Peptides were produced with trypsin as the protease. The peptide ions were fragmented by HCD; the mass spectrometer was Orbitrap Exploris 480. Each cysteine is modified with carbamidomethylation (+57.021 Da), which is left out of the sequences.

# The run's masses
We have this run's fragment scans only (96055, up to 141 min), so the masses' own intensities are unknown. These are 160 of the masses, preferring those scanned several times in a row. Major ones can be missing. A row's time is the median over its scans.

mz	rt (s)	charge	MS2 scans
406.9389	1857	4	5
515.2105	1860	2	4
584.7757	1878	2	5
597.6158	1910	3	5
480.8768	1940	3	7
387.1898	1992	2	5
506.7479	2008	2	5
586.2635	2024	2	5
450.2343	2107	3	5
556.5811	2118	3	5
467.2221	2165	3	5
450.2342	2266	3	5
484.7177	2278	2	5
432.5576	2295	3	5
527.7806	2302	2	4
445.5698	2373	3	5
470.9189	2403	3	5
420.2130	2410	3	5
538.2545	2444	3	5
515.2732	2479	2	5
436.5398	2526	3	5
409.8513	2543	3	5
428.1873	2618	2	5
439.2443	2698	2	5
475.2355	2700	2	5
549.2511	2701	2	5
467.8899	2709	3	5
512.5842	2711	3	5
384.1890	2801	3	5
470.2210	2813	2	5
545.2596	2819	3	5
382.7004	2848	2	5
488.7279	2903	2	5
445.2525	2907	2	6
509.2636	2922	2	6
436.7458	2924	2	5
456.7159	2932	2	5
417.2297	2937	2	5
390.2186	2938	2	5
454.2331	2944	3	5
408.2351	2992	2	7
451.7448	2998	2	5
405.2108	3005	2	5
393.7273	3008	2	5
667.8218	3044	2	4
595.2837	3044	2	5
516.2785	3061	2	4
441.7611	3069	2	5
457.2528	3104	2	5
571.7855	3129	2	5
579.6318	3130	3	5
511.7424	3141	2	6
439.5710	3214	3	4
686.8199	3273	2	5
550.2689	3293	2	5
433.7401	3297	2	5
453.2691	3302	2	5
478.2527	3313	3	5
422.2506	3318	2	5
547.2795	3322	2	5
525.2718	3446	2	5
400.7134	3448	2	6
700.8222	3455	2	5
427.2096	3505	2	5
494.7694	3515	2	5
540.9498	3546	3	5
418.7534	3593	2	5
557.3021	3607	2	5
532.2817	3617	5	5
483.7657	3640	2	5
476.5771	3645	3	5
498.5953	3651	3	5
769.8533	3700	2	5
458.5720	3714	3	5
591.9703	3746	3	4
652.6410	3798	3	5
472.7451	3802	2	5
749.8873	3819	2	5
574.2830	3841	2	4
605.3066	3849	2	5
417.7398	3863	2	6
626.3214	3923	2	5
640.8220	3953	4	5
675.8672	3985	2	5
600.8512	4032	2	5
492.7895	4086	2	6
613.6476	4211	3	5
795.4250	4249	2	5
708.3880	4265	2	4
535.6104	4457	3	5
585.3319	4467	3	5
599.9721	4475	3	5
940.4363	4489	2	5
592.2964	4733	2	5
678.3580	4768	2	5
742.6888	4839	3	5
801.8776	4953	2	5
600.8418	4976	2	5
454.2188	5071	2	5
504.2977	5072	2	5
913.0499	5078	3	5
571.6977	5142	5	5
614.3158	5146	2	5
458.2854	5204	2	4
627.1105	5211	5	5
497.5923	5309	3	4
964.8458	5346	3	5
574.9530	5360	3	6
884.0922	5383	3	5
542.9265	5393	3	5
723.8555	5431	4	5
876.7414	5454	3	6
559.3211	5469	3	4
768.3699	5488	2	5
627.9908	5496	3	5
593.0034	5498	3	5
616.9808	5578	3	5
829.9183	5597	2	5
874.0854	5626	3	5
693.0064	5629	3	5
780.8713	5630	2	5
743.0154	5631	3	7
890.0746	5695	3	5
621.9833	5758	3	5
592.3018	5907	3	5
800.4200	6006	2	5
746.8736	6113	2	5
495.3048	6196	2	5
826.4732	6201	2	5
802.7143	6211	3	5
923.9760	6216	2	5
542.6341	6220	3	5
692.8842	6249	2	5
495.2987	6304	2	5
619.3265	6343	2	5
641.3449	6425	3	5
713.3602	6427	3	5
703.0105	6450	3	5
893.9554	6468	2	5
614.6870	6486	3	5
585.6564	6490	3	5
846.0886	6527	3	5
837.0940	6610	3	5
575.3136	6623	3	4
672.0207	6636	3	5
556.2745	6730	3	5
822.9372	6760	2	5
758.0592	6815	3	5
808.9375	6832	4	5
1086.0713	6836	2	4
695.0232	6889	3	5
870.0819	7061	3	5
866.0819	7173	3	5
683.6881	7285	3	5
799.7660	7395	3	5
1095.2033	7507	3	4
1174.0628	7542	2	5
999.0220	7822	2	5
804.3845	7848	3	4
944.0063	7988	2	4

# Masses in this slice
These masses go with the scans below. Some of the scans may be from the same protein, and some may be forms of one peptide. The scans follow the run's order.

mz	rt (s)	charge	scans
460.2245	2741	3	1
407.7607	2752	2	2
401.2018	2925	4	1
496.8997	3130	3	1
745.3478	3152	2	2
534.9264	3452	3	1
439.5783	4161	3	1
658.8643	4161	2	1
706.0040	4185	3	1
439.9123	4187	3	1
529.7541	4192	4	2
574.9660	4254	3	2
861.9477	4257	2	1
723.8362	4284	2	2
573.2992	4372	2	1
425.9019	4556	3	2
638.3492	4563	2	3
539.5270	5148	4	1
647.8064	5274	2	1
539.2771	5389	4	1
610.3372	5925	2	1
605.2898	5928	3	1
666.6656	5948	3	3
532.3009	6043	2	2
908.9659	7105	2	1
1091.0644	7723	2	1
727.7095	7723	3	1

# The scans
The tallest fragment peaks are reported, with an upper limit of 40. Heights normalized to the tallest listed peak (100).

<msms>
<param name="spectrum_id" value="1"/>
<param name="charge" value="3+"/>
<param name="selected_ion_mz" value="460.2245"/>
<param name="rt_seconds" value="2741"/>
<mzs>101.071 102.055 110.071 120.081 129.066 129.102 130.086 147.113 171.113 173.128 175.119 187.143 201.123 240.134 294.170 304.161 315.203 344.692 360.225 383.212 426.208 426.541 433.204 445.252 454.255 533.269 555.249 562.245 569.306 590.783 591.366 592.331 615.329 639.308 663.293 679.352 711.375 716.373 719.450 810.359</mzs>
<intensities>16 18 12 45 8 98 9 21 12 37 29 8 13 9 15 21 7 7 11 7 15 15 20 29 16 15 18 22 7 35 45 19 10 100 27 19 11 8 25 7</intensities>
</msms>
Peptide matches:
  TPDRVFTEEER (prob. 0.99)
From: Anthranilate synthase (trpE, Q1MDG8, Rhizobium johnstonii)
Assignments:
m/z 175.119: y_1
m/z 304.161: y_2
m/z 433.204: y_3
m/z 562.245: y_4
m/z 663.293: y_5
m/z 810.359: y_6
m/z 533.269: y_8^2
m/z 590.783: y_9^2
m/z 639.308: y_10^2
m/z 426.541: y_10^3
m/z 569.306: b_5
m/z 716.373: b_6
m/z 171.113: a_2
m/z 102.055: immonium E
m/z 120.081: immonium F
Apparently also in the isolation window: RGPDEM[Oxidation]SFGNVR, 3+, precursor 460.88. Ions: b_4 426.208, y_4 445.252, b_5 555.249, y_6 679.352

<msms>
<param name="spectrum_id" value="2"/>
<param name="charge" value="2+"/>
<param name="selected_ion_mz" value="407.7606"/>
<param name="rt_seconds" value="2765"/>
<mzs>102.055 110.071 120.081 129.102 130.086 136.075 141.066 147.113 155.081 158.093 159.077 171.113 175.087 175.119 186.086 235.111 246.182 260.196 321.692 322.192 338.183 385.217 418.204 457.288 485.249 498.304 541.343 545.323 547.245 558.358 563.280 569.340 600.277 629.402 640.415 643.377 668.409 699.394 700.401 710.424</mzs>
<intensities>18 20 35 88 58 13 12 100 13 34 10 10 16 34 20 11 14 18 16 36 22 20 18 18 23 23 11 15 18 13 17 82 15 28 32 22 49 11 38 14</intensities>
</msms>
Peptide matches:
  RLDLAVK (prob. 0.75)
From: Anthranilate synthase (trpE, Q1MDG8, Rhizobium johnstonii), if the peptide is right
Assignments:
m/z 147.113: y_1
m/z 246.182: y_2
m/z 545.323: y_5
m/z 385.217: b_3
m/z 498.304: b_4
m/z 569.340: b_5
m/z 668.409: b_6
m/z 129.102: y_1-18
m/z 130.086: y_1-17
m/z 541.343: a_5
m/z 640.415: a_6

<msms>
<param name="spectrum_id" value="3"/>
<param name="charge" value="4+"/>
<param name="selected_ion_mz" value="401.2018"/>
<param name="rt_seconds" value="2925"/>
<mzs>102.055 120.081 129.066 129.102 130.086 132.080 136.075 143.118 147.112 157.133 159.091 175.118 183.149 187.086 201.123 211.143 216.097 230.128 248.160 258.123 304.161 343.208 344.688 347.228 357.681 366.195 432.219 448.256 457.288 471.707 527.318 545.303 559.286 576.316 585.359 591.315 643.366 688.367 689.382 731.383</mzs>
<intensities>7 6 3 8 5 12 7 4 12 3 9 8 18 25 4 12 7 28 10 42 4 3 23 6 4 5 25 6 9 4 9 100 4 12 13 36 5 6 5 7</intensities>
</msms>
Peptide matches:
  SDHRPGEYAELVTK (prob. 0.90)
From: Anthranilate synthase (trpE, Q1MDG8, Rhizobium johnstonii)
Assignments:
m/z 147.112: y_1
m/z 248.160: y_2
m/z 347.228: y_3
m/z 471.707: b_8^2
m/z 129.102: y_1-18
m/z 130.086: y_1-17
m/z 643.366: y_6-17
m/z 102.055: immonium E
m/z 136.075: immonium Y

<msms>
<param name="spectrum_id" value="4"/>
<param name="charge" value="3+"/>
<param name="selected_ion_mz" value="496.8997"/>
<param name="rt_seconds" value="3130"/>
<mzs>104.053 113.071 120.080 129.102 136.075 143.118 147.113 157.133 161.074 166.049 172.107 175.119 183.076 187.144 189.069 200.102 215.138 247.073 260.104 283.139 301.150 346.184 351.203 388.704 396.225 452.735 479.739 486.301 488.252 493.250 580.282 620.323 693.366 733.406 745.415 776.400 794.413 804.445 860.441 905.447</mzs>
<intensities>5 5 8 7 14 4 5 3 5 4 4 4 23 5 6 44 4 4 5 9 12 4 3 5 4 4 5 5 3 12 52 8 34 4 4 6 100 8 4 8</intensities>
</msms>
Peptide matches:
  YDFEKDGVTTEGK (prob. 0.60)
From: Anthranilate synthase (trpE, Q1MDG8, Rhizobium johnstonii), if the peptide is right
Assignments:
m/z 147.113: y_1
m/z 346.184: y_7^2
m/z 129.102: y_1-18
m/z 120.080: immonium F
m/z 136.075: immonium Y
Apparently also in the isolation window: AQTLSFNGR, 2+, precursor 497.26. Ions: y_1 175.119, b_2 200.102, b_3 301.150, y_4 493.250, y_5 580.282, y_6 693.366, y_7 794.413

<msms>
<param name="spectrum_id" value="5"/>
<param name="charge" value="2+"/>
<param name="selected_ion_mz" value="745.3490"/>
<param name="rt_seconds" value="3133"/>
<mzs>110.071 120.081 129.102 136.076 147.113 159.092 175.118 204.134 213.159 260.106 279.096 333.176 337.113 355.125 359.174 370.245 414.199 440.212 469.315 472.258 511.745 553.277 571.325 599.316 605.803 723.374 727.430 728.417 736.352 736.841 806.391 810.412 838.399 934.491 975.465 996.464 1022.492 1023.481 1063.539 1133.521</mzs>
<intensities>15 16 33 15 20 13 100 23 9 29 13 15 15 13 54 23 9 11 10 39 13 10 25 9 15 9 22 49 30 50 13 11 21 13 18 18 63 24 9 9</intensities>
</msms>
Peptide matches:
  YDFEKDGVTTEGK with an M+1 precursor (prob. 0.99)
From: Anthranilate synthase (trpE, Q1MDG8, Rhizobium johnstonii)
Assignments:
m/z 147.113: y_1
m/z 204.134: y_2
m/z 333.176: y_3
m/z 806.391: y_8
m/z 934.491: y_9
m/z 1063.539: y_10
m/z 605.803: y_11^2
m/z 279.096: b_2
m/z 129.102: y_1-18
m/z 120.081: immonium F
m/z 136.076: immonium Y

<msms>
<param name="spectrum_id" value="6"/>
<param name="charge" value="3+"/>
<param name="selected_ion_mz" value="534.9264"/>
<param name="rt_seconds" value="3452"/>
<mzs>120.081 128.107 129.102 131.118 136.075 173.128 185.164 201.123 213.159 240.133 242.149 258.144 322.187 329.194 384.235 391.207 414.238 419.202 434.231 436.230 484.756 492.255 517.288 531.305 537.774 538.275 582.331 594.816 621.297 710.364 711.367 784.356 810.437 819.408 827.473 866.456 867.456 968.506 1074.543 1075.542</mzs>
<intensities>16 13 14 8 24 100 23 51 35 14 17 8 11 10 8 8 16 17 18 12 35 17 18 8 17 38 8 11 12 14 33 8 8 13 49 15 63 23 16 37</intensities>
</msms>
Peptide matches:
  RGAVFSSNYEYPGR (prob. 0.90)
From: Anthranilate synthase (trpE, Q1MDG8, Rhizobium johnstonii)
Assignments:
m/z 329.194: y_3
m/z 492.255: y_4
m/z 621.297: y_5
m/z 784.356: y_6
m/z 384.235: b_4
m/z 531.305: b_5
m/z 819.408: b_8
m/z 120.081: immonium F
m/z 136.075: immonium Y

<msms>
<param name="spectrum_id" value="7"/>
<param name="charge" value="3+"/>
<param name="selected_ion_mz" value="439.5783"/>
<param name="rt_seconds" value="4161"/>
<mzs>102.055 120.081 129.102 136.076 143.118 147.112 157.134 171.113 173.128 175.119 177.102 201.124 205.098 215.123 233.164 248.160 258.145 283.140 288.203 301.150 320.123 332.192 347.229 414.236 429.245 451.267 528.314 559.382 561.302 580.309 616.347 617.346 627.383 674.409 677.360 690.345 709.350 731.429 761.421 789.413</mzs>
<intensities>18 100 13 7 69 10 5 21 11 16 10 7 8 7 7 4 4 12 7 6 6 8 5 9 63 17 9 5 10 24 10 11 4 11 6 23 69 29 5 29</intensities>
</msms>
Peptide matches:
  KGDLFEVVPGQK (prob. 0.99)
From: Anthranilate synthase (trpE, Q1MDG8, Rhizobium johnstonii)
Assignments:
m/z 147.112: y_1
m/z 332.192: y_3
m/z 429.245: y_4
m/z 528.314: y_5
m/z 627.383: y_6
m/z 301.150: b_3
m/z 414.236: b_4
m/z 561.302: b_5
m/z 690.345: b_6
m/z 789.413: b_7
m/z 129.102: y_1-18
m/z 258.145: y_2-17
m/z 283.140: b_3-18
m/z 761.421: a_7
m/z 102.055: immonium E
m/z 120.081: immonium F
Apparently also in the isolation window: FGDLVVTK, 2+, precursor 439.75. Ions: b_2 205.098, y_2 248.160, b_3 320.123, y_3 347.229, y_5 559.382, y_6 674.409, y_7 731.429

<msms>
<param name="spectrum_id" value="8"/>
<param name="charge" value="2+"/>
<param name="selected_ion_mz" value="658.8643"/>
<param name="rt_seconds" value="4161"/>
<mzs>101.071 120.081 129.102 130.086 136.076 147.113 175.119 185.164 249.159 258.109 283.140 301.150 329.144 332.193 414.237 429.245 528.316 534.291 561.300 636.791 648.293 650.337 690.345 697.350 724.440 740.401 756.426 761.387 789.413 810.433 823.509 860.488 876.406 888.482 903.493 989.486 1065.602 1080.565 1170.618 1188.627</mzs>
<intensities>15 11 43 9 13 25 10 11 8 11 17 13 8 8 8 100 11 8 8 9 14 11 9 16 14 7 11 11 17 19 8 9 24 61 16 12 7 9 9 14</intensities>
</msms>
Same neutral mass as scan 7, at another charge and at about the same time. The peaks in common include that scan's b_4, b_5, b_6, b_7, y_1, y_3, y_4 and y_5.
Peptide matches:
  KGDLFEVVPGQK (prob. 0.99)
From: Anthranilate synthase (trpE, Q1MDG8, Rhizobium johnstonii)
Assignments:
m/z 147.113: y_1
m/z 332.193: y_3
m/z 429.245: y_4
m/z 528.316: y_5
m/z 756.426: y_7
m/z 903.493: y_8
m/z 1188.627: y_11
m/z 301.150: b_3
m/z 414.237: b_4
m/z 561.300: b_5
m/z 690.345: b_6
m/z 789.413: b_7
m/z 888.482: b_8
m/z 1170.618: b_11
m/z 129.102: y_1-18
m/z 130.086: y_1-17
m/z 283.140: b_3-18
m/z 860.488: a_8
m/z 101.071: immonium Q
m/z 120.081: immonium F
Apparently also in the isolation window: ASQKPVIVAGGGVLYSQATK, 3+, precursor 658.71. Ions: y_5 534.291, y_6 697.350, b_7 724.440, y_7 810.433, b_12 1065.602, y_11 1080.565

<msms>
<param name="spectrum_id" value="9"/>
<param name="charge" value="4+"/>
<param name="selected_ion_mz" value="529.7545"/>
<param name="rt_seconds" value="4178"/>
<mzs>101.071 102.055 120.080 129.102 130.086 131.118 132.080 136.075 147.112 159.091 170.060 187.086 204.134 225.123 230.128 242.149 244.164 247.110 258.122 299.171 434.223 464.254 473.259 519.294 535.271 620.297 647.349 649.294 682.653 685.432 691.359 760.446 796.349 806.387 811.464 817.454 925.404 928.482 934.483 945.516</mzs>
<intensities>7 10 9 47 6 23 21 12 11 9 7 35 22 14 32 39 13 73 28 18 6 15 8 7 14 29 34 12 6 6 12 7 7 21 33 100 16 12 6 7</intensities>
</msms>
Peptide matches:
  AWVDRYDFEKDGVTTEGK (prob. 0.90)
From: Anthranilate synthase (trpE, Q1MDG8, Rhizobium johnstonii)
Assignments:
m/z 147.112: y_1
m/z 204.134: y_2
m/z 434.223: y_4
m/z 535.271: y_5
m/z 691.359: y_7
m/z 806.387: y_8
m/z 934.483: y_9
m/z 620.297: y_16^3
m/z 258.122: b_2
m/z 129.102: y_1-18
m/z 130.086: y_1-17
m/z 230.128: a_2
m/z 102.055: immonium E
m/z 120.080: immonium F
m/z 136.075: immonium Y
m/z 159.091: immonium W
Apparently also in the isolation window: IQGIGAGFAPK, 2+, precursor 529.80. Ions: b_2 242.149, y_2 244.164, b_3 299.171, y_5 519.294, y_7 647.349, y_9 817.454, y_10 945.516

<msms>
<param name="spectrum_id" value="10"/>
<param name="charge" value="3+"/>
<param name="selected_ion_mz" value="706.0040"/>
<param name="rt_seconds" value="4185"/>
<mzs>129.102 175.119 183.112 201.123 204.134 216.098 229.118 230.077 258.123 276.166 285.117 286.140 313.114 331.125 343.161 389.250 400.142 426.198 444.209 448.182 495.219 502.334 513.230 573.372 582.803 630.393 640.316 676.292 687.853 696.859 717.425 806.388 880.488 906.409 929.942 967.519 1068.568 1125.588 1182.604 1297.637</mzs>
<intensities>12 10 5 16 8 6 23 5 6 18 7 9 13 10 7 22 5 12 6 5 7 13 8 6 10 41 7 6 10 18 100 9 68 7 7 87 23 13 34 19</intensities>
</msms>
Same neutral mass as scan 9, at another charge and at about the same time. The peaks in common include scan 9's b_2, y_2 and y_8.
Peptide matches:
  AWVDRYDFEKDGVTTEGK (prob. 0.60)
From: Anthranilate synthase (trpE, Q1MDG8, Rhizobium johnstonii), if the peptide is right
Assignments:
m/z 204.134: y_2
m/z 806.388: y_8
m/z 929.942: y_16^2
m/z 258.123: b_2
m/z 906.409: b_7
m/z 129.102: y_1-18
Apparently also in the isolation window: LDGGTSYSGAIITR, 2+, precursor 705.87. Ions: y_1 175.119, b_2 229.118, y_2 276.166, b_3 286.140, b_4 343.161, y_3 389.250, b_5 444.209, y_4 502.334, y_5 573.372, y_6 630.393, y_7 717.425, y_8 880.488, y_9 967.519, y_10 1068.568, y_11 1125.588, y_12 1182.604, y_13 1297.637

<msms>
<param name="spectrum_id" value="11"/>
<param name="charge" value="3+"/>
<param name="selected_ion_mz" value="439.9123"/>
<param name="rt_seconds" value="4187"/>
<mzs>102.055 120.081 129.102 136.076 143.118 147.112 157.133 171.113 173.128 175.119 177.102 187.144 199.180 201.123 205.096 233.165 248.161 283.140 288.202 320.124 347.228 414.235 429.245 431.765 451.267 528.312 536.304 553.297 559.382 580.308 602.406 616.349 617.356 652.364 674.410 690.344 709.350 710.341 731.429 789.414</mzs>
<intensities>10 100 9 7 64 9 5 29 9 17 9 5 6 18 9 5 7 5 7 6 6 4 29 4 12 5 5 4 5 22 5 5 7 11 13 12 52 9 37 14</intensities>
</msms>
Peptide matches:
  KGDLFEVVPGQK with an M+1 precursor (prob. 0.90)
From: Anthranilate synthase (trpE, Q1MDG8, Rhizobium johnstonii)
Assignments:
m/z 147.112: y_1
m/z 429.245: y_4
m/z 528.312: y_5
m/z 414.235: b_4
m/z 690.344: b_6
m/z 789.414: b_7
m/z 129.102: y_1-18
m/z 283.140: b_3-18
m/z 102.055: immonium E
m/z 120.081: immonium F

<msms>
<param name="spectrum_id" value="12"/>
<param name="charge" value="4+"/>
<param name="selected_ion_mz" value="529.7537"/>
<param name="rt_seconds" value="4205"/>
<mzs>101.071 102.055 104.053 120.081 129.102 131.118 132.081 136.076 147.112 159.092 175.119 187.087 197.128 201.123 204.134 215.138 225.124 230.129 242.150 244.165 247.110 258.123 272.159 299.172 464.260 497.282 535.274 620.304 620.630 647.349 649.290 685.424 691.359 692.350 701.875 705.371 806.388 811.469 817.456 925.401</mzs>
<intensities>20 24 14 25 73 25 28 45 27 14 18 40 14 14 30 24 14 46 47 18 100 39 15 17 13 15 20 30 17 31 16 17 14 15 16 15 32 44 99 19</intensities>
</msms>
The same precursor as scan 9 and at about the same time. Shared peaks include scan 9's b_2, y_1, y_2, y_5, y_7, y_8 and y_16^3.
Peptide matches:
  AWVDRYDFEKDGVTTEGK (prob. 0.90)
From: Anthranilate synthase (trpE, Q1MDG8, Rhizobium johnstonii)
Assignments:
m/z 147.112: y_1
m/z 204.134: y_2
m/z 535.274: y_5
m/z 691.359: y_7
m/z 806.388: y_8
m/z 620.304: y_16^3
m/z 258.123: b_2
m/z 129.102: y_1-18
m/z 230.129: a_2
m/z 102.055: immonium E
m/z 120.081: immonium F
m/z 136.076: immonium Y
m/z 159.092: immonium W

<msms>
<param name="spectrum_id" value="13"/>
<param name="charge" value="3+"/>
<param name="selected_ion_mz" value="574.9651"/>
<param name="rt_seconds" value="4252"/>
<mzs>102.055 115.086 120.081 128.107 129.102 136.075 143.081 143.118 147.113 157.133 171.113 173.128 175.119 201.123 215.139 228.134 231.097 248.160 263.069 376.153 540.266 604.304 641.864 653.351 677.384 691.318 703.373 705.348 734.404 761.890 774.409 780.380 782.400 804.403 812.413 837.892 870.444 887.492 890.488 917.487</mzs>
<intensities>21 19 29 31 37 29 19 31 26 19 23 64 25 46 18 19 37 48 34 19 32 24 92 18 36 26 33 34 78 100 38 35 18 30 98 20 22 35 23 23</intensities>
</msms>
Peptide matches:
  VTILRDDGAEIYETK (prob. 0.99)
From: Anthranilate synthase (trpE, Q1MDG8, Rhizobium johnstonii)
Assignments:
m/z 147.113: y_1
m/z 248.160: y_2
m/z 540.266: y_4
m/z 653.351: y_5
m/z 782.400: y_6
m/z 705.348: y_12^2
m/z 761.890: y_13^2
m/z 812.413: y_14^2
m/z 201.123: b_2
m/z 129.102: y_1-18
m/z 780.380: b_14-17^2
m/z 173.128: a_2
m/z 102.055: immonium E
m/z 136.075: immonium Y
Apparently also in the isolation window: DM[Oxidation]LAVSDNLR, 2+, precursor 575.28. Ions: y_1 175.119, b_2 263.069, b_3 376.153, y_5 604.304, y_6 703.373, y_7 774.409, y_8 887.492

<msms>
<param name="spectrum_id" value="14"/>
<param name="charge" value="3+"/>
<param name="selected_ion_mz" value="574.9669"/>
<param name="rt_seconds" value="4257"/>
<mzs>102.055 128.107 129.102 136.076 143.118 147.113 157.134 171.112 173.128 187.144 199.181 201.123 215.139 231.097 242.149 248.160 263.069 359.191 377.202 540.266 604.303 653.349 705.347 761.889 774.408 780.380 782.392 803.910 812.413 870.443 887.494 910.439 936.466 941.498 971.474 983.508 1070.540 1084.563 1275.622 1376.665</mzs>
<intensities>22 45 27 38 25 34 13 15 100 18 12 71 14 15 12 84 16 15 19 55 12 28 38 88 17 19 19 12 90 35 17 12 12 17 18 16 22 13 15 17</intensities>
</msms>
Same precursor as scan 13 and at about the same time. Recurring here: scan 13's y_1, y_2, y_4, y_5, y_6, y_12^2, y_13^2 and y_14^2.
Peptide matches:
  VTILRDDGAEIYETK (prob. 0.99)
From: Anthranilate synthase (trpE, Q1MDG8, Rhizobium johnstonii)
Assignments:
m/z 147.113: y_1
m/z 248.160: y_2
m/z 377.202: y_3
m/z 540.266: y_4
m/z 653.349: y_5
m/z 782.392: y_6
m/z 705.347: y_12^2
m/z 761.889: y_13^2
m/z 812.413: y_14^2
m/z 201.123: b_2
m/z 941.498: b_9
m/z 1070.540: b_10
m/z 129.102: y_1-18
m/z 359.191: y_3-18
m/z 780.380: b_14-17^2
m/z 173.128: a_2
m/z 187.144: int(TI-28)
m/z 215.139: int(TI)
m/z 231.097: int(ET)
m/z 102.055: immonium E
m/z 136.076: immonium Y

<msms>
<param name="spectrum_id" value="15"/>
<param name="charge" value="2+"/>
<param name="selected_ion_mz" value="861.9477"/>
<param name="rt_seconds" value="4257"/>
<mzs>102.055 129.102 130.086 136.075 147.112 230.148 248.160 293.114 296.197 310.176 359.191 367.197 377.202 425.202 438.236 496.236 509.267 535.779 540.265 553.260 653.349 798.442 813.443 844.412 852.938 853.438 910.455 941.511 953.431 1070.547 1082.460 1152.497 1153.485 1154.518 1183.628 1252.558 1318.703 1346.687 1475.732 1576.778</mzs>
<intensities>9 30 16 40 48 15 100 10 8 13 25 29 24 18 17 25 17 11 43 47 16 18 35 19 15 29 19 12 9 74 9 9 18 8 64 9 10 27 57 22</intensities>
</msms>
Same neutral mass as scan 14, in a different charge state and at about the same time. Recurring here: scan 14's b_9, b_10, y_1, y_2, y_3, y_4 and y_5.
Peptide matches:
  VTILRDDGAEIYETK (prob. 0.99)
From: Anthranilate synthase (trpE, Q1MDG8, Rhizobium johnstonii)
Assignments:
m/z 147.112: y_1
m/z 248.160: y_2
m/z 377.202: y_3
m/z 540.265: y_4
m/z 653.349: y_5
m/z 910.455: y_8
m/z 813.443: b_7
m/z 941.511: b_9
m/z 1070.547: b_10
m/z 535.779: b_10^2
m/z 1183.628: b_11
m/z 1346.687: b_12
m/z 1475.732: b_13
m/z 1576.778: b_14
m/z 129.102: y_1-18
m/z 130.086: y_1-17
m/z 230.148: y_2-18
m/z 359.191: y_3-18
m/z 296.197: b_3-18
m/z 1318.703: a_12
m/z 852.938: parent-18^2
m/z 293.114: int(YE)
m/z 102.055: immonium E
m/z 136.075: immonium Y
m/z 853.438: parent-18^2 isotope

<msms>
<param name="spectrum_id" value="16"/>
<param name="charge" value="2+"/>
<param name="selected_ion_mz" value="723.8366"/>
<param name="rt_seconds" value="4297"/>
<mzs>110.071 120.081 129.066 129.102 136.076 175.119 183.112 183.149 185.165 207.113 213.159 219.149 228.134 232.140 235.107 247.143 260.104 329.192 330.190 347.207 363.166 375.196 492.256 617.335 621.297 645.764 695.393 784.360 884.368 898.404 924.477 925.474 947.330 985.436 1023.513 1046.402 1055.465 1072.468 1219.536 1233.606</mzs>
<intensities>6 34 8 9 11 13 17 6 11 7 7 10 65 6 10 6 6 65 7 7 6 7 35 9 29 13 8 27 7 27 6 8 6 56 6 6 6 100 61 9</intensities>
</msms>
Against scan 6, this peptide measures about 156.10 Da lighter. Recurring here: that scan's y_3, y_4, y_5 and y_6. Moved by the same mass: scan 6's b_4 to 228.134 (b_3 here).
Peptide matches:
  GAVFSSNYEYPGR (prob. 0.99)
From: Anthranilate synthase (trpE, Q1MDG8, Rhizobium johnstonii)
Assignments:
m/z 175.119: y_1
m/z 232.140: y_2
m/z 329.192: y_3
m/z 492.256: y_4
m/z 621.297: y_5
m/z 784.360: y_6
m/z 898.404: y_7
m/z 985.436: y_8
m/z 1072.468: y_9
m/z 1219.536: y_10
m/z 129.066: b_2
m/z 228.134: b_3
m/z 207.113: int(FS-28)
m/z 219.149: int(VF-28)
m/z 235.107: int(FS)
m/z 247.143: int(VF)
m/z 120.081: immonium F
m/z 136.076: immonium Y

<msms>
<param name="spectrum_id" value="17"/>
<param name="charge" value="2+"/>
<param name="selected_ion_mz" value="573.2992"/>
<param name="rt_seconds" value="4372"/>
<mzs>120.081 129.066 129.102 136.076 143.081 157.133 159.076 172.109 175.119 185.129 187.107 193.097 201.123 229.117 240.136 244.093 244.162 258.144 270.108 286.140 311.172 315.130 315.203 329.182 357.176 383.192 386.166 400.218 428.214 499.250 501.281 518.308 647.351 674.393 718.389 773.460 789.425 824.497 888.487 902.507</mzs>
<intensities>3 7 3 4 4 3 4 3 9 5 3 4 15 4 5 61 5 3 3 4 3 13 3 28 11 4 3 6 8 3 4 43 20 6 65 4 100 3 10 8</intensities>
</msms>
Peptide matches:
  AGDIAAEPFVR (prob. 0.99)
From: Anthranilate synthase (trpE, Q1MDG8, Rhizobium johnstonii)
Assignments:
m/z 175.119: y_1
m/z 518.308: y_4
m/z 647.351: y_5
m/z 718.389: y_6
m/z 789.425: y_7
m/z 902.507: y_8
m/z 129.066: b_2
m/z 244.093: b_3
m/z 357.176: b_4
m/z 428.214: b_5
m/z 499.250: b_6
m/z 501.281: y_4-17
m/z 329.182: a_4
m/z 400.218: a_5
m/z 143.081: int(AA)
m/z 157.133: int(IA-28)
m/z 185.129: int(IA)
m/z 201.123: int(DI-28)
m/z 229.117: int(DI)
m/z 286.140: int(GDI)
m/z 120.081: immonium F
Apparently also in the isolation window: ASVDVVM[Oxidation]IAPK, 2+, precursor 573.31. Ions: b_2 159.076, b_3 258.144, y_3 315.203, y_6 674.393, y_7 773.460, y_8 888.487

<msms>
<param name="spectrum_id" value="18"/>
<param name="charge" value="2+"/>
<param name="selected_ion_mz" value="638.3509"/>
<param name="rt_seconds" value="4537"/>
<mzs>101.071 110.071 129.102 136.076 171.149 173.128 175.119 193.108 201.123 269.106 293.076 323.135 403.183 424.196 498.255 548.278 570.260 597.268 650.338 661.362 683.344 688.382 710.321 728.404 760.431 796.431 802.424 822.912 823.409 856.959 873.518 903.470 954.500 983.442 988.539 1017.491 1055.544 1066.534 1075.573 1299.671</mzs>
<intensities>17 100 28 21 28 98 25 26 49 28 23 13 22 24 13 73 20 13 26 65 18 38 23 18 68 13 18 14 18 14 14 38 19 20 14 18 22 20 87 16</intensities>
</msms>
Peptide matches:
  TVSDIVLGASSAR (prob. 0.50)
  TVSDLVLGASSAR (prob. 0.50)
I/L variants: identical fragment masses.
From: Anthranilate synthase (trpE, Q1MDG8, Rhizobium johnstonii)
Assignments for the first candidate:
m/z 175.119: y_1
m/z 548.278: y_6
m/z 661.362: y_7
m/z 760.431: y_8
m/z 873.518: y_9
m/z 988.539: y_10
m/z 1075.573: y_11
m/z 201.123: b_2
m/z 403.183: b_4
m/z 498.255: b_5-18
m/z 173.128: a_2

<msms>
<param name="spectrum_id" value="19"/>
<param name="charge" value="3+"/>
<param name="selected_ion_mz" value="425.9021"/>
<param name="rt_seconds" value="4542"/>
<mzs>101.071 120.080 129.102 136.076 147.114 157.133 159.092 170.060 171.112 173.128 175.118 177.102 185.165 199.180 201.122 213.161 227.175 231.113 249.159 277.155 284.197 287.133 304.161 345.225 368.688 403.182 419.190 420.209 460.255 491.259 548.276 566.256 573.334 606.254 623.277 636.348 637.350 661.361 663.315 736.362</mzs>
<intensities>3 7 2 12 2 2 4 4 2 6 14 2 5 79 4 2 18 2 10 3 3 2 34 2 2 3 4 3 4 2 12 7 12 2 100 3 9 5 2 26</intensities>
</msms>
Peptide matches:
  TVSDIVLGASSAR (prob. 0.45)
  TVSDLVLGASSAR (prob. 0.45)
I/L variants: identical fragment masses.
From: Anthranilate synthase (trpE, Q1MDG8, Rhizobium johnstonii)
Assignments for the first candidate:
m/z 175.118: y_1
m/z 491.259: y_5
m/z 548.276: y_6
m/z 661.361: y_7
m/z 201.122: b_2
m/z 403.182: b_4
m/z 173.128: a_2
Apparently also in the isolation window: LLGFDER, 2+, precursor 425.23. Ions: b_2 227.175, b_3 284.197, y_2 304.161, y_3 419.190, y_4 566.256, y_5 623.277, y_6 736.362

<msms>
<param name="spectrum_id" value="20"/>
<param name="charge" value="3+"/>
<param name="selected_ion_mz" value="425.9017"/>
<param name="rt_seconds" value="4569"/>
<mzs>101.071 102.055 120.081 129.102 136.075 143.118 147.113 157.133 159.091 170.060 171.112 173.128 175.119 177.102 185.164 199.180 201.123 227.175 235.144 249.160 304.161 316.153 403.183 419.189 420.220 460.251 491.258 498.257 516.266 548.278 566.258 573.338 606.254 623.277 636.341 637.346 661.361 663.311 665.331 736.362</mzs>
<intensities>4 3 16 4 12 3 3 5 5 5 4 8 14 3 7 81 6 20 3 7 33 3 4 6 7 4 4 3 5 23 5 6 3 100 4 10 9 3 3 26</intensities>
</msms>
Peptide matches:
  TVSDIVLGASSAR (prob. 0.50)
  TVSDLVLGASSAR (prob. 0.50)
I/L variants: identical fragment masses.
From: Anthranilate synthase (trpE, Q1MDG8, Rhizobium johnstonii)
Assignments for the first candidate:
m/z 175.119: y_1
m/z 420.220: y_4
m/z 491.258: y_5
m/z 548.278: y_6
m/z 661.361: y_7
m/z 201.123: b_2
m/z 403.183: b_4
m/z 516.266: b_5
m/z 498.257: b_5-18
m/z 173.128: a_2
Apparently also in the isolation window: LLGFDER, 2+, precursor 425.23. Ions: b_2 227.175, y_2 304.161, y_3 419.189, y_4 566.258, y_5 623.277, y_6 736.362

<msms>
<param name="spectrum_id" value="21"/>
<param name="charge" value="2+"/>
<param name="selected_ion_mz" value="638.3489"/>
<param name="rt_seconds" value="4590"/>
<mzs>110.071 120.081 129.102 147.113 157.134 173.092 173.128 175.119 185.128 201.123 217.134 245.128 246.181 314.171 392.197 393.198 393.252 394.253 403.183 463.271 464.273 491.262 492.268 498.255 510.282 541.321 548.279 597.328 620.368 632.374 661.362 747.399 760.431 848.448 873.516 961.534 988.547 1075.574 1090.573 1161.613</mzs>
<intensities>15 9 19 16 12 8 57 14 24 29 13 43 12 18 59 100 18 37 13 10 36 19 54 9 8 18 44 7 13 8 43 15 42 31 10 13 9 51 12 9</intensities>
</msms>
Peptide matches:
  TVSDIVLGASSAR (prob. 0.50)
  TVSDLVLGASSAR (prob. 0.50)
I/L variants: identical fragment masses.
From: Anthranilate synthase (trpE, Q1MDG8, Rhizobium johnstonii)
Assignments for the first candidate:
m/z 175.119: y_1
m/z 491.262: y_5
m/z 548.279: y_6
m/z 661.362: y_7
m/z 760.431: y_8
m/z 873.516: y_9
m/z 988.547: y_10
m/z 1075.574: y_11
m/z 201.123: b_2
m/z 403.183: b_4
m/z 498.255: b_5-18
m/z 597.328: b_6-18
m/z 173.128: a_2

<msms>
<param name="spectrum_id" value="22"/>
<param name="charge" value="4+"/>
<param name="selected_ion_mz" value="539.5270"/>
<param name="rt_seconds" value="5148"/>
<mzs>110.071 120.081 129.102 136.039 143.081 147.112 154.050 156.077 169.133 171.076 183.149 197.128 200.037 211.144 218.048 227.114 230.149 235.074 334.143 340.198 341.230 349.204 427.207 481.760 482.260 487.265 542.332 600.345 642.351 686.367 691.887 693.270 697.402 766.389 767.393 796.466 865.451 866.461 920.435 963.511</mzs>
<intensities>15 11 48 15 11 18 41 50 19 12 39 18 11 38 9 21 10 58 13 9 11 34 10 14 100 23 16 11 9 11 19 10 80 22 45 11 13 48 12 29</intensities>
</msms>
Peptide matches: no reliable match

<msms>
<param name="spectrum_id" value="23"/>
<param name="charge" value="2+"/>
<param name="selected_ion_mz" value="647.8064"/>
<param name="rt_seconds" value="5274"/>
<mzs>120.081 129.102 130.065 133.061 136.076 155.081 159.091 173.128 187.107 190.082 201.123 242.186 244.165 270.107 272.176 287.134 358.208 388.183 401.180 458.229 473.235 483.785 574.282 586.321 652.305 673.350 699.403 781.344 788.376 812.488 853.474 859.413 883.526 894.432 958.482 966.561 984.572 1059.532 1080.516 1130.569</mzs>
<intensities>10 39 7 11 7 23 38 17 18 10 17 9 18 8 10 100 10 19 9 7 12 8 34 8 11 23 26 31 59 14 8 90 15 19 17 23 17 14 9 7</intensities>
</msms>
Peptide matches:
  DVWIEAYNER (prob. 0.90)
From: Anthranilate synthase (trpE, Q1MDG8, Rhizobium johnstonii)
Assignments:
m/z 652.305: y_5
m/z 781.344: y_6
m/z 894.432: y_7
m/z 1080.516: y_8
m/z 401.180: b_3
m/z 287.134: y_2-17
m/z 859.413: b_7-18
m/z 187.107: a_2
m/z 136.076: immonium Y
m/z 159.091: immonium W
Apparently also in the isolation window: LKEGTGILATVADVTDNPK, 3+, precursor 648.02. Ions: b_2 242.186, y_2 244.165, y_3 358.208, y_4 473.235, y_5 574.282, b_6 586.321, y_6 673.350, b_7 699.403, y_7 788.376, b_8 812.488, b_9 883.526, y_9 958.482, b_10 984.572, y_10 1059.532, y_11 1130.569

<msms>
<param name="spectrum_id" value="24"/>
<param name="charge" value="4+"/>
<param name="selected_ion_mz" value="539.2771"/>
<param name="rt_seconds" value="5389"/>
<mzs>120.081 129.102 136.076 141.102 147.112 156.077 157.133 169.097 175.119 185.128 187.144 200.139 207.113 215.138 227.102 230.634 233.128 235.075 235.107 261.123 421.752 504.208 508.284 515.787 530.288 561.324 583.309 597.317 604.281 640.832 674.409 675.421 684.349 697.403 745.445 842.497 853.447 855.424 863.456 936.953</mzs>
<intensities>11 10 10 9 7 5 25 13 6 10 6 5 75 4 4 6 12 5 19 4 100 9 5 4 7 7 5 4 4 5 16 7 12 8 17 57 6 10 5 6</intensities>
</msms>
Peptide matches:
  AIPYGDAVSSYVDKLDERR (prob. 0.99)
From: Anthranilate synthase (trpE, Q1MDG8, Rhizobium johnstonii)
Assignments:
m/z 175.119: y_1
m/z 230.634: y_3^2
m/z 515.787: y_8^2
m/z 597.317: y_9^2
m/z 640.832: y_10^2
m/z 684.349: y_11^2
m/z 855.424: y_15^2
m/z 936.953: y_16^2
m/z 185.128: b_2
m/z 157.133: a_2
m/z 136.076: immonium Y
Apparently also in the isolation window: SFPALTEALK, 2+, precursor 538.80. Ions: y_1 147.112, b_2 235.107, y_5 561.324, y_6 674.409, y_7 745.445, y_8 842.497

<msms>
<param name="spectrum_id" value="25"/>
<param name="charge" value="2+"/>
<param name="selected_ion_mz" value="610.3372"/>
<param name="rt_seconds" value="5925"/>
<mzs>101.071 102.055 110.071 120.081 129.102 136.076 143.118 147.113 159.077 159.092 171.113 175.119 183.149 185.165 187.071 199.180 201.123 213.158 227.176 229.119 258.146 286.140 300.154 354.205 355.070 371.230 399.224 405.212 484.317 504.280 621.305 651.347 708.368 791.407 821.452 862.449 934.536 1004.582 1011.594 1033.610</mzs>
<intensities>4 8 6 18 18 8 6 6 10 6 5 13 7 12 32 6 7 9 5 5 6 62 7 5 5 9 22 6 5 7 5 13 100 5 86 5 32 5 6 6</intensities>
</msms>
Peptide matches:
  GEVILGFVTER (prob. 0.50)
  GEVLLGFVTER (prob. 0.50)
I/L variants: identical fragment masses.
From: Anthranilate synthase (trpE, Q1MDG8, Rhizobium johnstonii)
Assignments for the first candidate:
m/z 175.119: y_1
m/z 405.212: y_3
m/z 504.280: y_4
m/z 651.347: y_5
m/z 708.368: y_6
m/z 821.452: y_7
m/z 934.536: y_8
m/z 1033.610: y_9
m/z 187.071: b_2
m/z 286.140: b_3
m/z 399.224: b_4
m/z 159.077: a_2
m/z 258.146: a_3
m/z 371.230: a_4
m/z 143.118: int(LG-28)
m/z 171.113: int(LG)
m/z 185.165: int(VI-28)
m/z 199.180: int(IL-28)
m/z 201.123: int(VT)
m/z 213.158: int(VI)
m/z 227.176: int(IL)
m/z 229.119: int(EV)
m/z 102.055: immonium E
m/z 120.081: immonium F

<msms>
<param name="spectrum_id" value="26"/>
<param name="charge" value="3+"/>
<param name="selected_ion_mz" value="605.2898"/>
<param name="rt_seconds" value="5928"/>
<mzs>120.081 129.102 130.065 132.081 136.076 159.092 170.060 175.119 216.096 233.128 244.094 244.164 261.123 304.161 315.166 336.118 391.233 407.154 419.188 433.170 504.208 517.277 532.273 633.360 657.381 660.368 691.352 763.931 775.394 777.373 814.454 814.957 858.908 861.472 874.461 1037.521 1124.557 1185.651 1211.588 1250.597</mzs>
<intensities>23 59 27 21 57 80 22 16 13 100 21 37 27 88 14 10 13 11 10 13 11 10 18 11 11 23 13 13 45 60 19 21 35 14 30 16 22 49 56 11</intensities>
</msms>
Peptide matches:
  PYGDAVSSYVDKLDER (prob. 0.99)
From: Anthranilate synthase (trpE, Q1MDG8, Rhizobium johnstonii)
Assignments:
m/z 175.119: y_1
m/z 304.161: y_2
m/z 419.188: y_3
m/z 532.273: y_4
m/z 660.368: y_5
m/z 775.394: y_6
m/z 874.461: y_7
m/z 1037.521: y_8
m/z 1124.557: y_9
m/z 1211.588: y_10
m/z 691.352: y_12^2
m/z 777.373: y_14^2
m/z 858.908: y_15^2
m/z 261.123: b_2
m/z 433.170: b_4
m/z 504.208: b_5
m/z 233.128: a_2
m/z 244.094: int(GDA)
m/z 336.118: int(YGD)
m/z 407.154: int(YGDA)
m/z 136.076: immonium Y

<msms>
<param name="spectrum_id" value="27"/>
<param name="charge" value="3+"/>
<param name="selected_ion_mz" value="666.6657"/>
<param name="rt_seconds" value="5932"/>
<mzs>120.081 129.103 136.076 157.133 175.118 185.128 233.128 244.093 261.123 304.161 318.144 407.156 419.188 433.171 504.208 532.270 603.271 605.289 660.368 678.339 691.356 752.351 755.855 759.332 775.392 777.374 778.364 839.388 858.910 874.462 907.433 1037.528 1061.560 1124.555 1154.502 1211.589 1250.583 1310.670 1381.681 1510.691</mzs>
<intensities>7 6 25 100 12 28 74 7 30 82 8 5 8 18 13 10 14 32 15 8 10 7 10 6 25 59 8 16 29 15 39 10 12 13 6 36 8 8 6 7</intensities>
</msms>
Against scan 24, the neutral mass is about 156.10 Da lighter. Shared peaks include that scan's b_2 and y_1. Shifted by that mass, divided by the ion's charge: scan 24's y_15^2 to 777.374 (y_14^2 here), y_16^2 to 858.910 (y_15^2 here).
Peptide matches:
  AIPYGDAVSSYVDKLDER (prob. 0.99)
From: Anthranilate synthase (trpE, Q1MDG8, Rhizobium johnstonii)
Assignments:
m/z 175.118: y_1
m/z 304.161: y_2
m/z 419.188: y_3
m/z 532.270: y_4
m/z 660.368: y_5
m/z 775.392: y_6
m/z 874.462: y_7
m/z 1037.528: y_8
m/z 1124.555: y_9
m/z 1211.589: y_10
m/z 1310.670: y_11
m/z 1381.681: y_12
m/z 691.356: y_12^2
m/z 777.374: y_14^2
m/z 858.910: y_15^2
m/z 907.433: y_16^2
m/z 605.289: y_16^3
m/z 185.128: b_2
m/z 157.133: a_2
m/z 233.128: int(PY-28)
m/z 244.093: int(GDA)
m/z 261.123: int(PY)
m/z 318.144: int(PYG)
m/z 407.156: int(YGDA)
m/z 433.171: int(PYGD)
m/z 504.208: int(PYGDA)
m/z 136.076: immonium Y

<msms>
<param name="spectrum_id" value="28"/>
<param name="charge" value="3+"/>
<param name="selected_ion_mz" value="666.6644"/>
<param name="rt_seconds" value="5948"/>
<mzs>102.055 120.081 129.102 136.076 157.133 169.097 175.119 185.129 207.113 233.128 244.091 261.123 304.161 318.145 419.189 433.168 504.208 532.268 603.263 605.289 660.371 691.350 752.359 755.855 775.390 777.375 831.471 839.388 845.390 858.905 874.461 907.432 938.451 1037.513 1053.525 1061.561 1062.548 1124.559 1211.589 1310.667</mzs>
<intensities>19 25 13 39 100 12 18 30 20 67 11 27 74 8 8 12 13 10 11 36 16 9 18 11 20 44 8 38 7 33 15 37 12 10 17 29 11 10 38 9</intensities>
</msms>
Same precursor as scan 27 and at about the same time. Shared peaks include that scan's y_7, y_9, y_10, y_11, y_12^2, y_14^2, y_15^2 and y_16^2.
Peptide matches:
  AIPYGDAVSSYVDKLDER (prob. 0.99)
From: Anthranilate synthase (trpE, Q1MDG8, Rhizobium johnstonii)
Assignments:
m/z 175.119: y_1
m/z 304.161: y_2
m/z 419.189: y_3
m/z 532.268: y_4
m/z 660.371: y_5
m/z 775.390: y_6
m/z 874.461: y_7
m/z 1124.559: y_9
m/z 1211.589: y_10
m/z 1310.667: y_11
m/z 691.350: y_12^2
m/z 777.375: y_14^2
m/z 858.905: y_15^2
m/z 907.432: y_16^2
m/z 185.129: b_2
m/z 157.133: a_2
m/z 233.128: int(PY-28)
m/z 244.091: int(GDA)
m/z 261.123: int(PY)
m/z 318.145: int(PYG)
m/z 433.168: int(PYGD)
m/z 504.208: int(PYGDA)
m/z 102.055: immonium E
m/z 136.076: immonium Y
Apparently also in the isolation window: GLVHPVIDTEVSFSDIDR, 3+, precursor 667.01. Ions: y_5 605.289, y_6 752.359, b_8 831.471, y_7 839.388, y_8 938.451, b_10 1061.561

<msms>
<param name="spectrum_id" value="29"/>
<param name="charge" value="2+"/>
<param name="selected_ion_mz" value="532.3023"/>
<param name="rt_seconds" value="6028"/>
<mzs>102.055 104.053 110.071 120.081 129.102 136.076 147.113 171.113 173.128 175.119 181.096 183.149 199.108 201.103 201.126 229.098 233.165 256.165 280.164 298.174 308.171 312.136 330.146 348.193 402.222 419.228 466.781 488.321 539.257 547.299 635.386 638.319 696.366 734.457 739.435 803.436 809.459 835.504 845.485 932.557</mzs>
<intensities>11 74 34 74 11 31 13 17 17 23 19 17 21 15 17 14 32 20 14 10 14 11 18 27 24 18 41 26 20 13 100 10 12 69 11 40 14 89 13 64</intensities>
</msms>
Peptide matches:
  MPTVFTVLR (prob. 0.99)
From: Anthranilate synthase (trpE, Q1MDG8, Rhizobium johnstonii)
Assignments:
m/z 175.119: y_1
m/z 488.321: y_4
m/z 635.386: y_5
m/z 734.457: y_6
m/z 835.504: y_7
m/z 932.557: y_8
m/z 466.781: y_8^2
m/z 229.098: b_2
m/z 330.146: b_3
m/z 312.136: b_3-18
m/z 201.103: a_2
m/z 171.113: int(PT-28)
m/z 181.096: int(PT-18)
m/z 199.108: int(PT)
m/z 280.164: int(PTV-18)
m/z 298.174: int(PTV)
m/z 348.193: int(TVF)
m/z 104.053: immonium M
m/z 120.081: immonium F

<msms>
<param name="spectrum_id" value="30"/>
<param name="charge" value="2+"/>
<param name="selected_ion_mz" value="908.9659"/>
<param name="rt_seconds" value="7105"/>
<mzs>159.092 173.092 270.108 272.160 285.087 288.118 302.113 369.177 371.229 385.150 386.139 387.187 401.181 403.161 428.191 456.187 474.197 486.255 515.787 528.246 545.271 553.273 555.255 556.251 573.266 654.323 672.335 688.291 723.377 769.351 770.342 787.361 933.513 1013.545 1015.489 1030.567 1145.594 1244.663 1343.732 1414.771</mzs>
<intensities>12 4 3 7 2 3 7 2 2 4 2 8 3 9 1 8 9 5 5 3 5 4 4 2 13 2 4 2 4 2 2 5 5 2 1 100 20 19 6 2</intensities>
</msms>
Peptide matches:
  WDTAVVDPPLGISSFGR (prob. 0.99)
From: Anthranilate synthase (trpE, Q1MDG8, Rhizobium johnstonii)
Assignments:
m/z 553.273: y_5
m/z 723.377: y_7
m/z 933.513: y_9
m/z 1030.567: y_10
m/z 515.787: y_10^2
m/z 1145.594: y_11
m/z 1244.663: y_12
m/z 1343.732: y_13
m/z 1414.771: y_14
m/z 302.113: b_2
m/z 403.161: b_3
m/z 474.197: b_4
m/z 573.266: b_5
m/z 672.335: b_6
m/z 787.361: b_7
m/z 1013.545: y_10-17
m/z 385.150: b_3-18
m/z 456.187: b_4-18
m/z 555.255: b_5-18
m/z 654.323: b_6-18
m/z 769.351: b_7-18
m/z 545.271: a_5
m/z 173.092: int(TA)
m/z 270.108: int(DTA-18)
m/z 272.160: int(TAV)
m/z 288.118: int(DTA)
m/z 371.229: int(TAVV)
m/z 387.187: int(DTAV)
m/z 159.092: immonium W

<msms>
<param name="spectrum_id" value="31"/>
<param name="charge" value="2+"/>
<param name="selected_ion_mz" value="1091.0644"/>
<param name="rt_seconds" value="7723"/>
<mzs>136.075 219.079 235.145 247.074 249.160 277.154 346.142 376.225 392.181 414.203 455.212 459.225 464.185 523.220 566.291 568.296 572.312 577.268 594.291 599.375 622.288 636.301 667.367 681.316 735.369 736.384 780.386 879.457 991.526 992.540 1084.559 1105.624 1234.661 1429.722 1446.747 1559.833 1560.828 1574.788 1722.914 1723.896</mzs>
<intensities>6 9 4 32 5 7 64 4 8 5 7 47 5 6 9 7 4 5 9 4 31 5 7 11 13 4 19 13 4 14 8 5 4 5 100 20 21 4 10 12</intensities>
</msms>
Peptide matches:
  DMVLYLPDEILVVDNYAAK (prob. 0.99)
From: Anthranilate synthase (trpE, Q1MDG8, Rhizobium johnstonii)
Assignments:
m/z 566.291: y_5
m/z 681.316: y_6
m/z 780.386: y_7
m/z 879.457: y_8
m/z 992.540: y_9
m/z 1105.624: y_10
m/z 1234.661: y_11
m/z 1446.747: y_13
m/z 1559.833: y_14
m/z 247.074: b_2
m/z 346.142: b_3
m/z 459.225: b_4
m/z 622.288: b_5
m/z 735.369: b_6
m/z 1429.722: y_13-17
m/z 219.079: a_2
m/z 594.291: a_5
m/z 249.160: int(LY-28)
m/z 277.154: int(LY)
m/z 376.225: int(VLY)
m/z 455.212: int(LPDE)
m/z 568.296: int(PDEIL)
m/z 667.367: int(PDEILV)
m/z 136.075: immonium Y
m/z 1560.828: y_14 isotope

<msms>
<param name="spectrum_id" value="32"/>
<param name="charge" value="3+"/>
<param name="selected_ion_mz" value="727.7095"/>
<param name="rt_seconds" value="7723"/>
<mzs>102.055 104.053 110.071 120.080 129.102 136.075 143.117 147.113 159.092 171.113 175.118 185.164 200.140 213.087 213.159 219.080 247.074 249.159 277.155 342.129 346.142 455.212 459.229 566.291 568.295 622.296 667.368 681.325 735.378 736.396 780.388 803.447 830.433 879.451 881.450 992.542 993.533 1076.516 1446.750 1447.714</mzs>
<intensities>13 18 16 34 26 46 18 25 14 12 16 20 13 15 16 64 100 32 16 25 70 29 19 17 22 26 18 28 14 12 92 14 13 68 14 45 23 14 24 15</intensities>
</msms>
The same neutral mass as scan 31, at another charge and at about the same time. The peaks in common include that scan's b_5, b_6, y_5, y_6, y_7, y_8, y_9 and y_13.
Peptide matches:
  DMVLYLPDEILVVDNYAAK (prob. 0.99)
From: Anthranilate synthase (trpE, Q1MDG8, Rhizobium johnstonii)
Assignments:
m/z 147.113: y_1
m/z 566.291: y_5
m/z 681.325: y_6
m/z 780.388: y_7
m/z 879.451: y_8
m/z 992.542: y_9
m/z 1446.750: y_13
m/z 247.074: b_2
m/z 346.142: b_3
m/z 459.229: b_4
m/z 622.296: b_5
m/z 735.378: b_6
m/z 1076.516: b_9
m/z 129.102: y_1-18
m/z 200.140: y_2-18
m/z 219.080: a_2
m/z 185.164: int(VL-28)
m/z 213.087: int(PD)
m/z 213.159: int(VL)
m/z 249.159: int(LY-28)
m/z 277.155: int(LY)
m/z 342.129: int(PDE)
m/z 455.212: int(LPDE)
m/z 568.295: int(PDEIL)
m/z 667.368: int(PDEILV)
m/z 102.055: immonium E
m/z 104.053: immonium M
m/z 136.075: immonium Y

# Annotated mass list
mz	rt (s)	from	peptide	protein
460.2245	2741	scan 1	TPDRVFTEEER	trpE
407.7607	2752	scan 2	RLDLAVK (uncertain)	trpE, if the peptide is right
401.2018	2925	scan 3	SDHRPGEYAELVTK	trpE
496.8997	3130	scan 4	YDFEKDGVTTEGK (uncertain)	trpE, if the peptide is right
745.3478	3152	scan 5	YDFEKDGVTTEGK with an M+1 precursor	trpE
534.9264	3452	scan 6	RGAVFSSNYEYPGR	trpE
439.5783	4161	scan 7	KGDLFEVVPGQK	trpE
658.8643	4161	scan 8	KGDLFEVVPGQK	trpE
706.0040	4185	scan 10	AWVDRYDFEKDGVTTEGK (uncertain)	trpE, if the peptide is right
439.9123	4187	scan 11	KGDLFEVVPGQK with an M+1 precursor	trpE
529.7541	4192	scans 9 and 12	AWVDRYDFEKDGVTTEGK	trpE
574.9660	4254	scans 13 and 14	VTILRDDGAEIYETK	trpE
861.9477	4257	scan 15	VTILRDDGAEIYETK	trpE
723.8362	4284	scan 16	GAVFSSNYEYPGR	trpE
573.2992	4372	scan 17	AGDIAAEPFVR	trpE
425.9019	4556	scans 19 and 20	TVSDIVLGASSAR (I or L uncertain)	trpE
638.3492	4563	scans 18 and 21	TVSDIVLGASSAR (I or L uncertain)	trpE
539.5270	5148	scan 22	unlabelled	-
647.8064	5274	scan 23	DVWIEAYNER	trpE
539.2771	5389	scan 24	AIPYGDAVSSYVDKLDERR	trpE
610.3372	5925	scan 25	GEVILGFVTER (I or L uncertain)	trpE
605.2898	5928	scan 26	PYGDAVSSYVDKLDER	trpE
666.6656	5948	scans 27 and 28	AIPYGDAVSSYVDKLDER	trpE
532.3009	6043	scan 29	MPTVFTVLR	trpE
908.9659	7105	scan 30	WDTAVVDPPLGISSFGR	trpE
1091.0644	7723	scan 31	DMVLYLPDEILVVDNYAAK	trpE
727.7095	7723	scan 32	DMVLYLPDEILVVDNYAAK	trpE

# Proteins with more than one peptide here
- Scans 1, 3, 5, 6, 7, 8, 9, 11, 12, 13, 14, 15, 16, 17, 18, 19, 20, 21, 23, 24, 25, 26, 27, 28, 29, 30, 31 and 32: 18 peptides of Anthranilate synthase (trpE, Q1MDG8, Rhizobium johnstonii). These scans cover residues 2-16, 27-58, 62-99, 102-114, 122-132, 135-143, 186-233, 241-254 and 261-272 of its 729 residues. Scans 2, 4 and 10 may belong here too.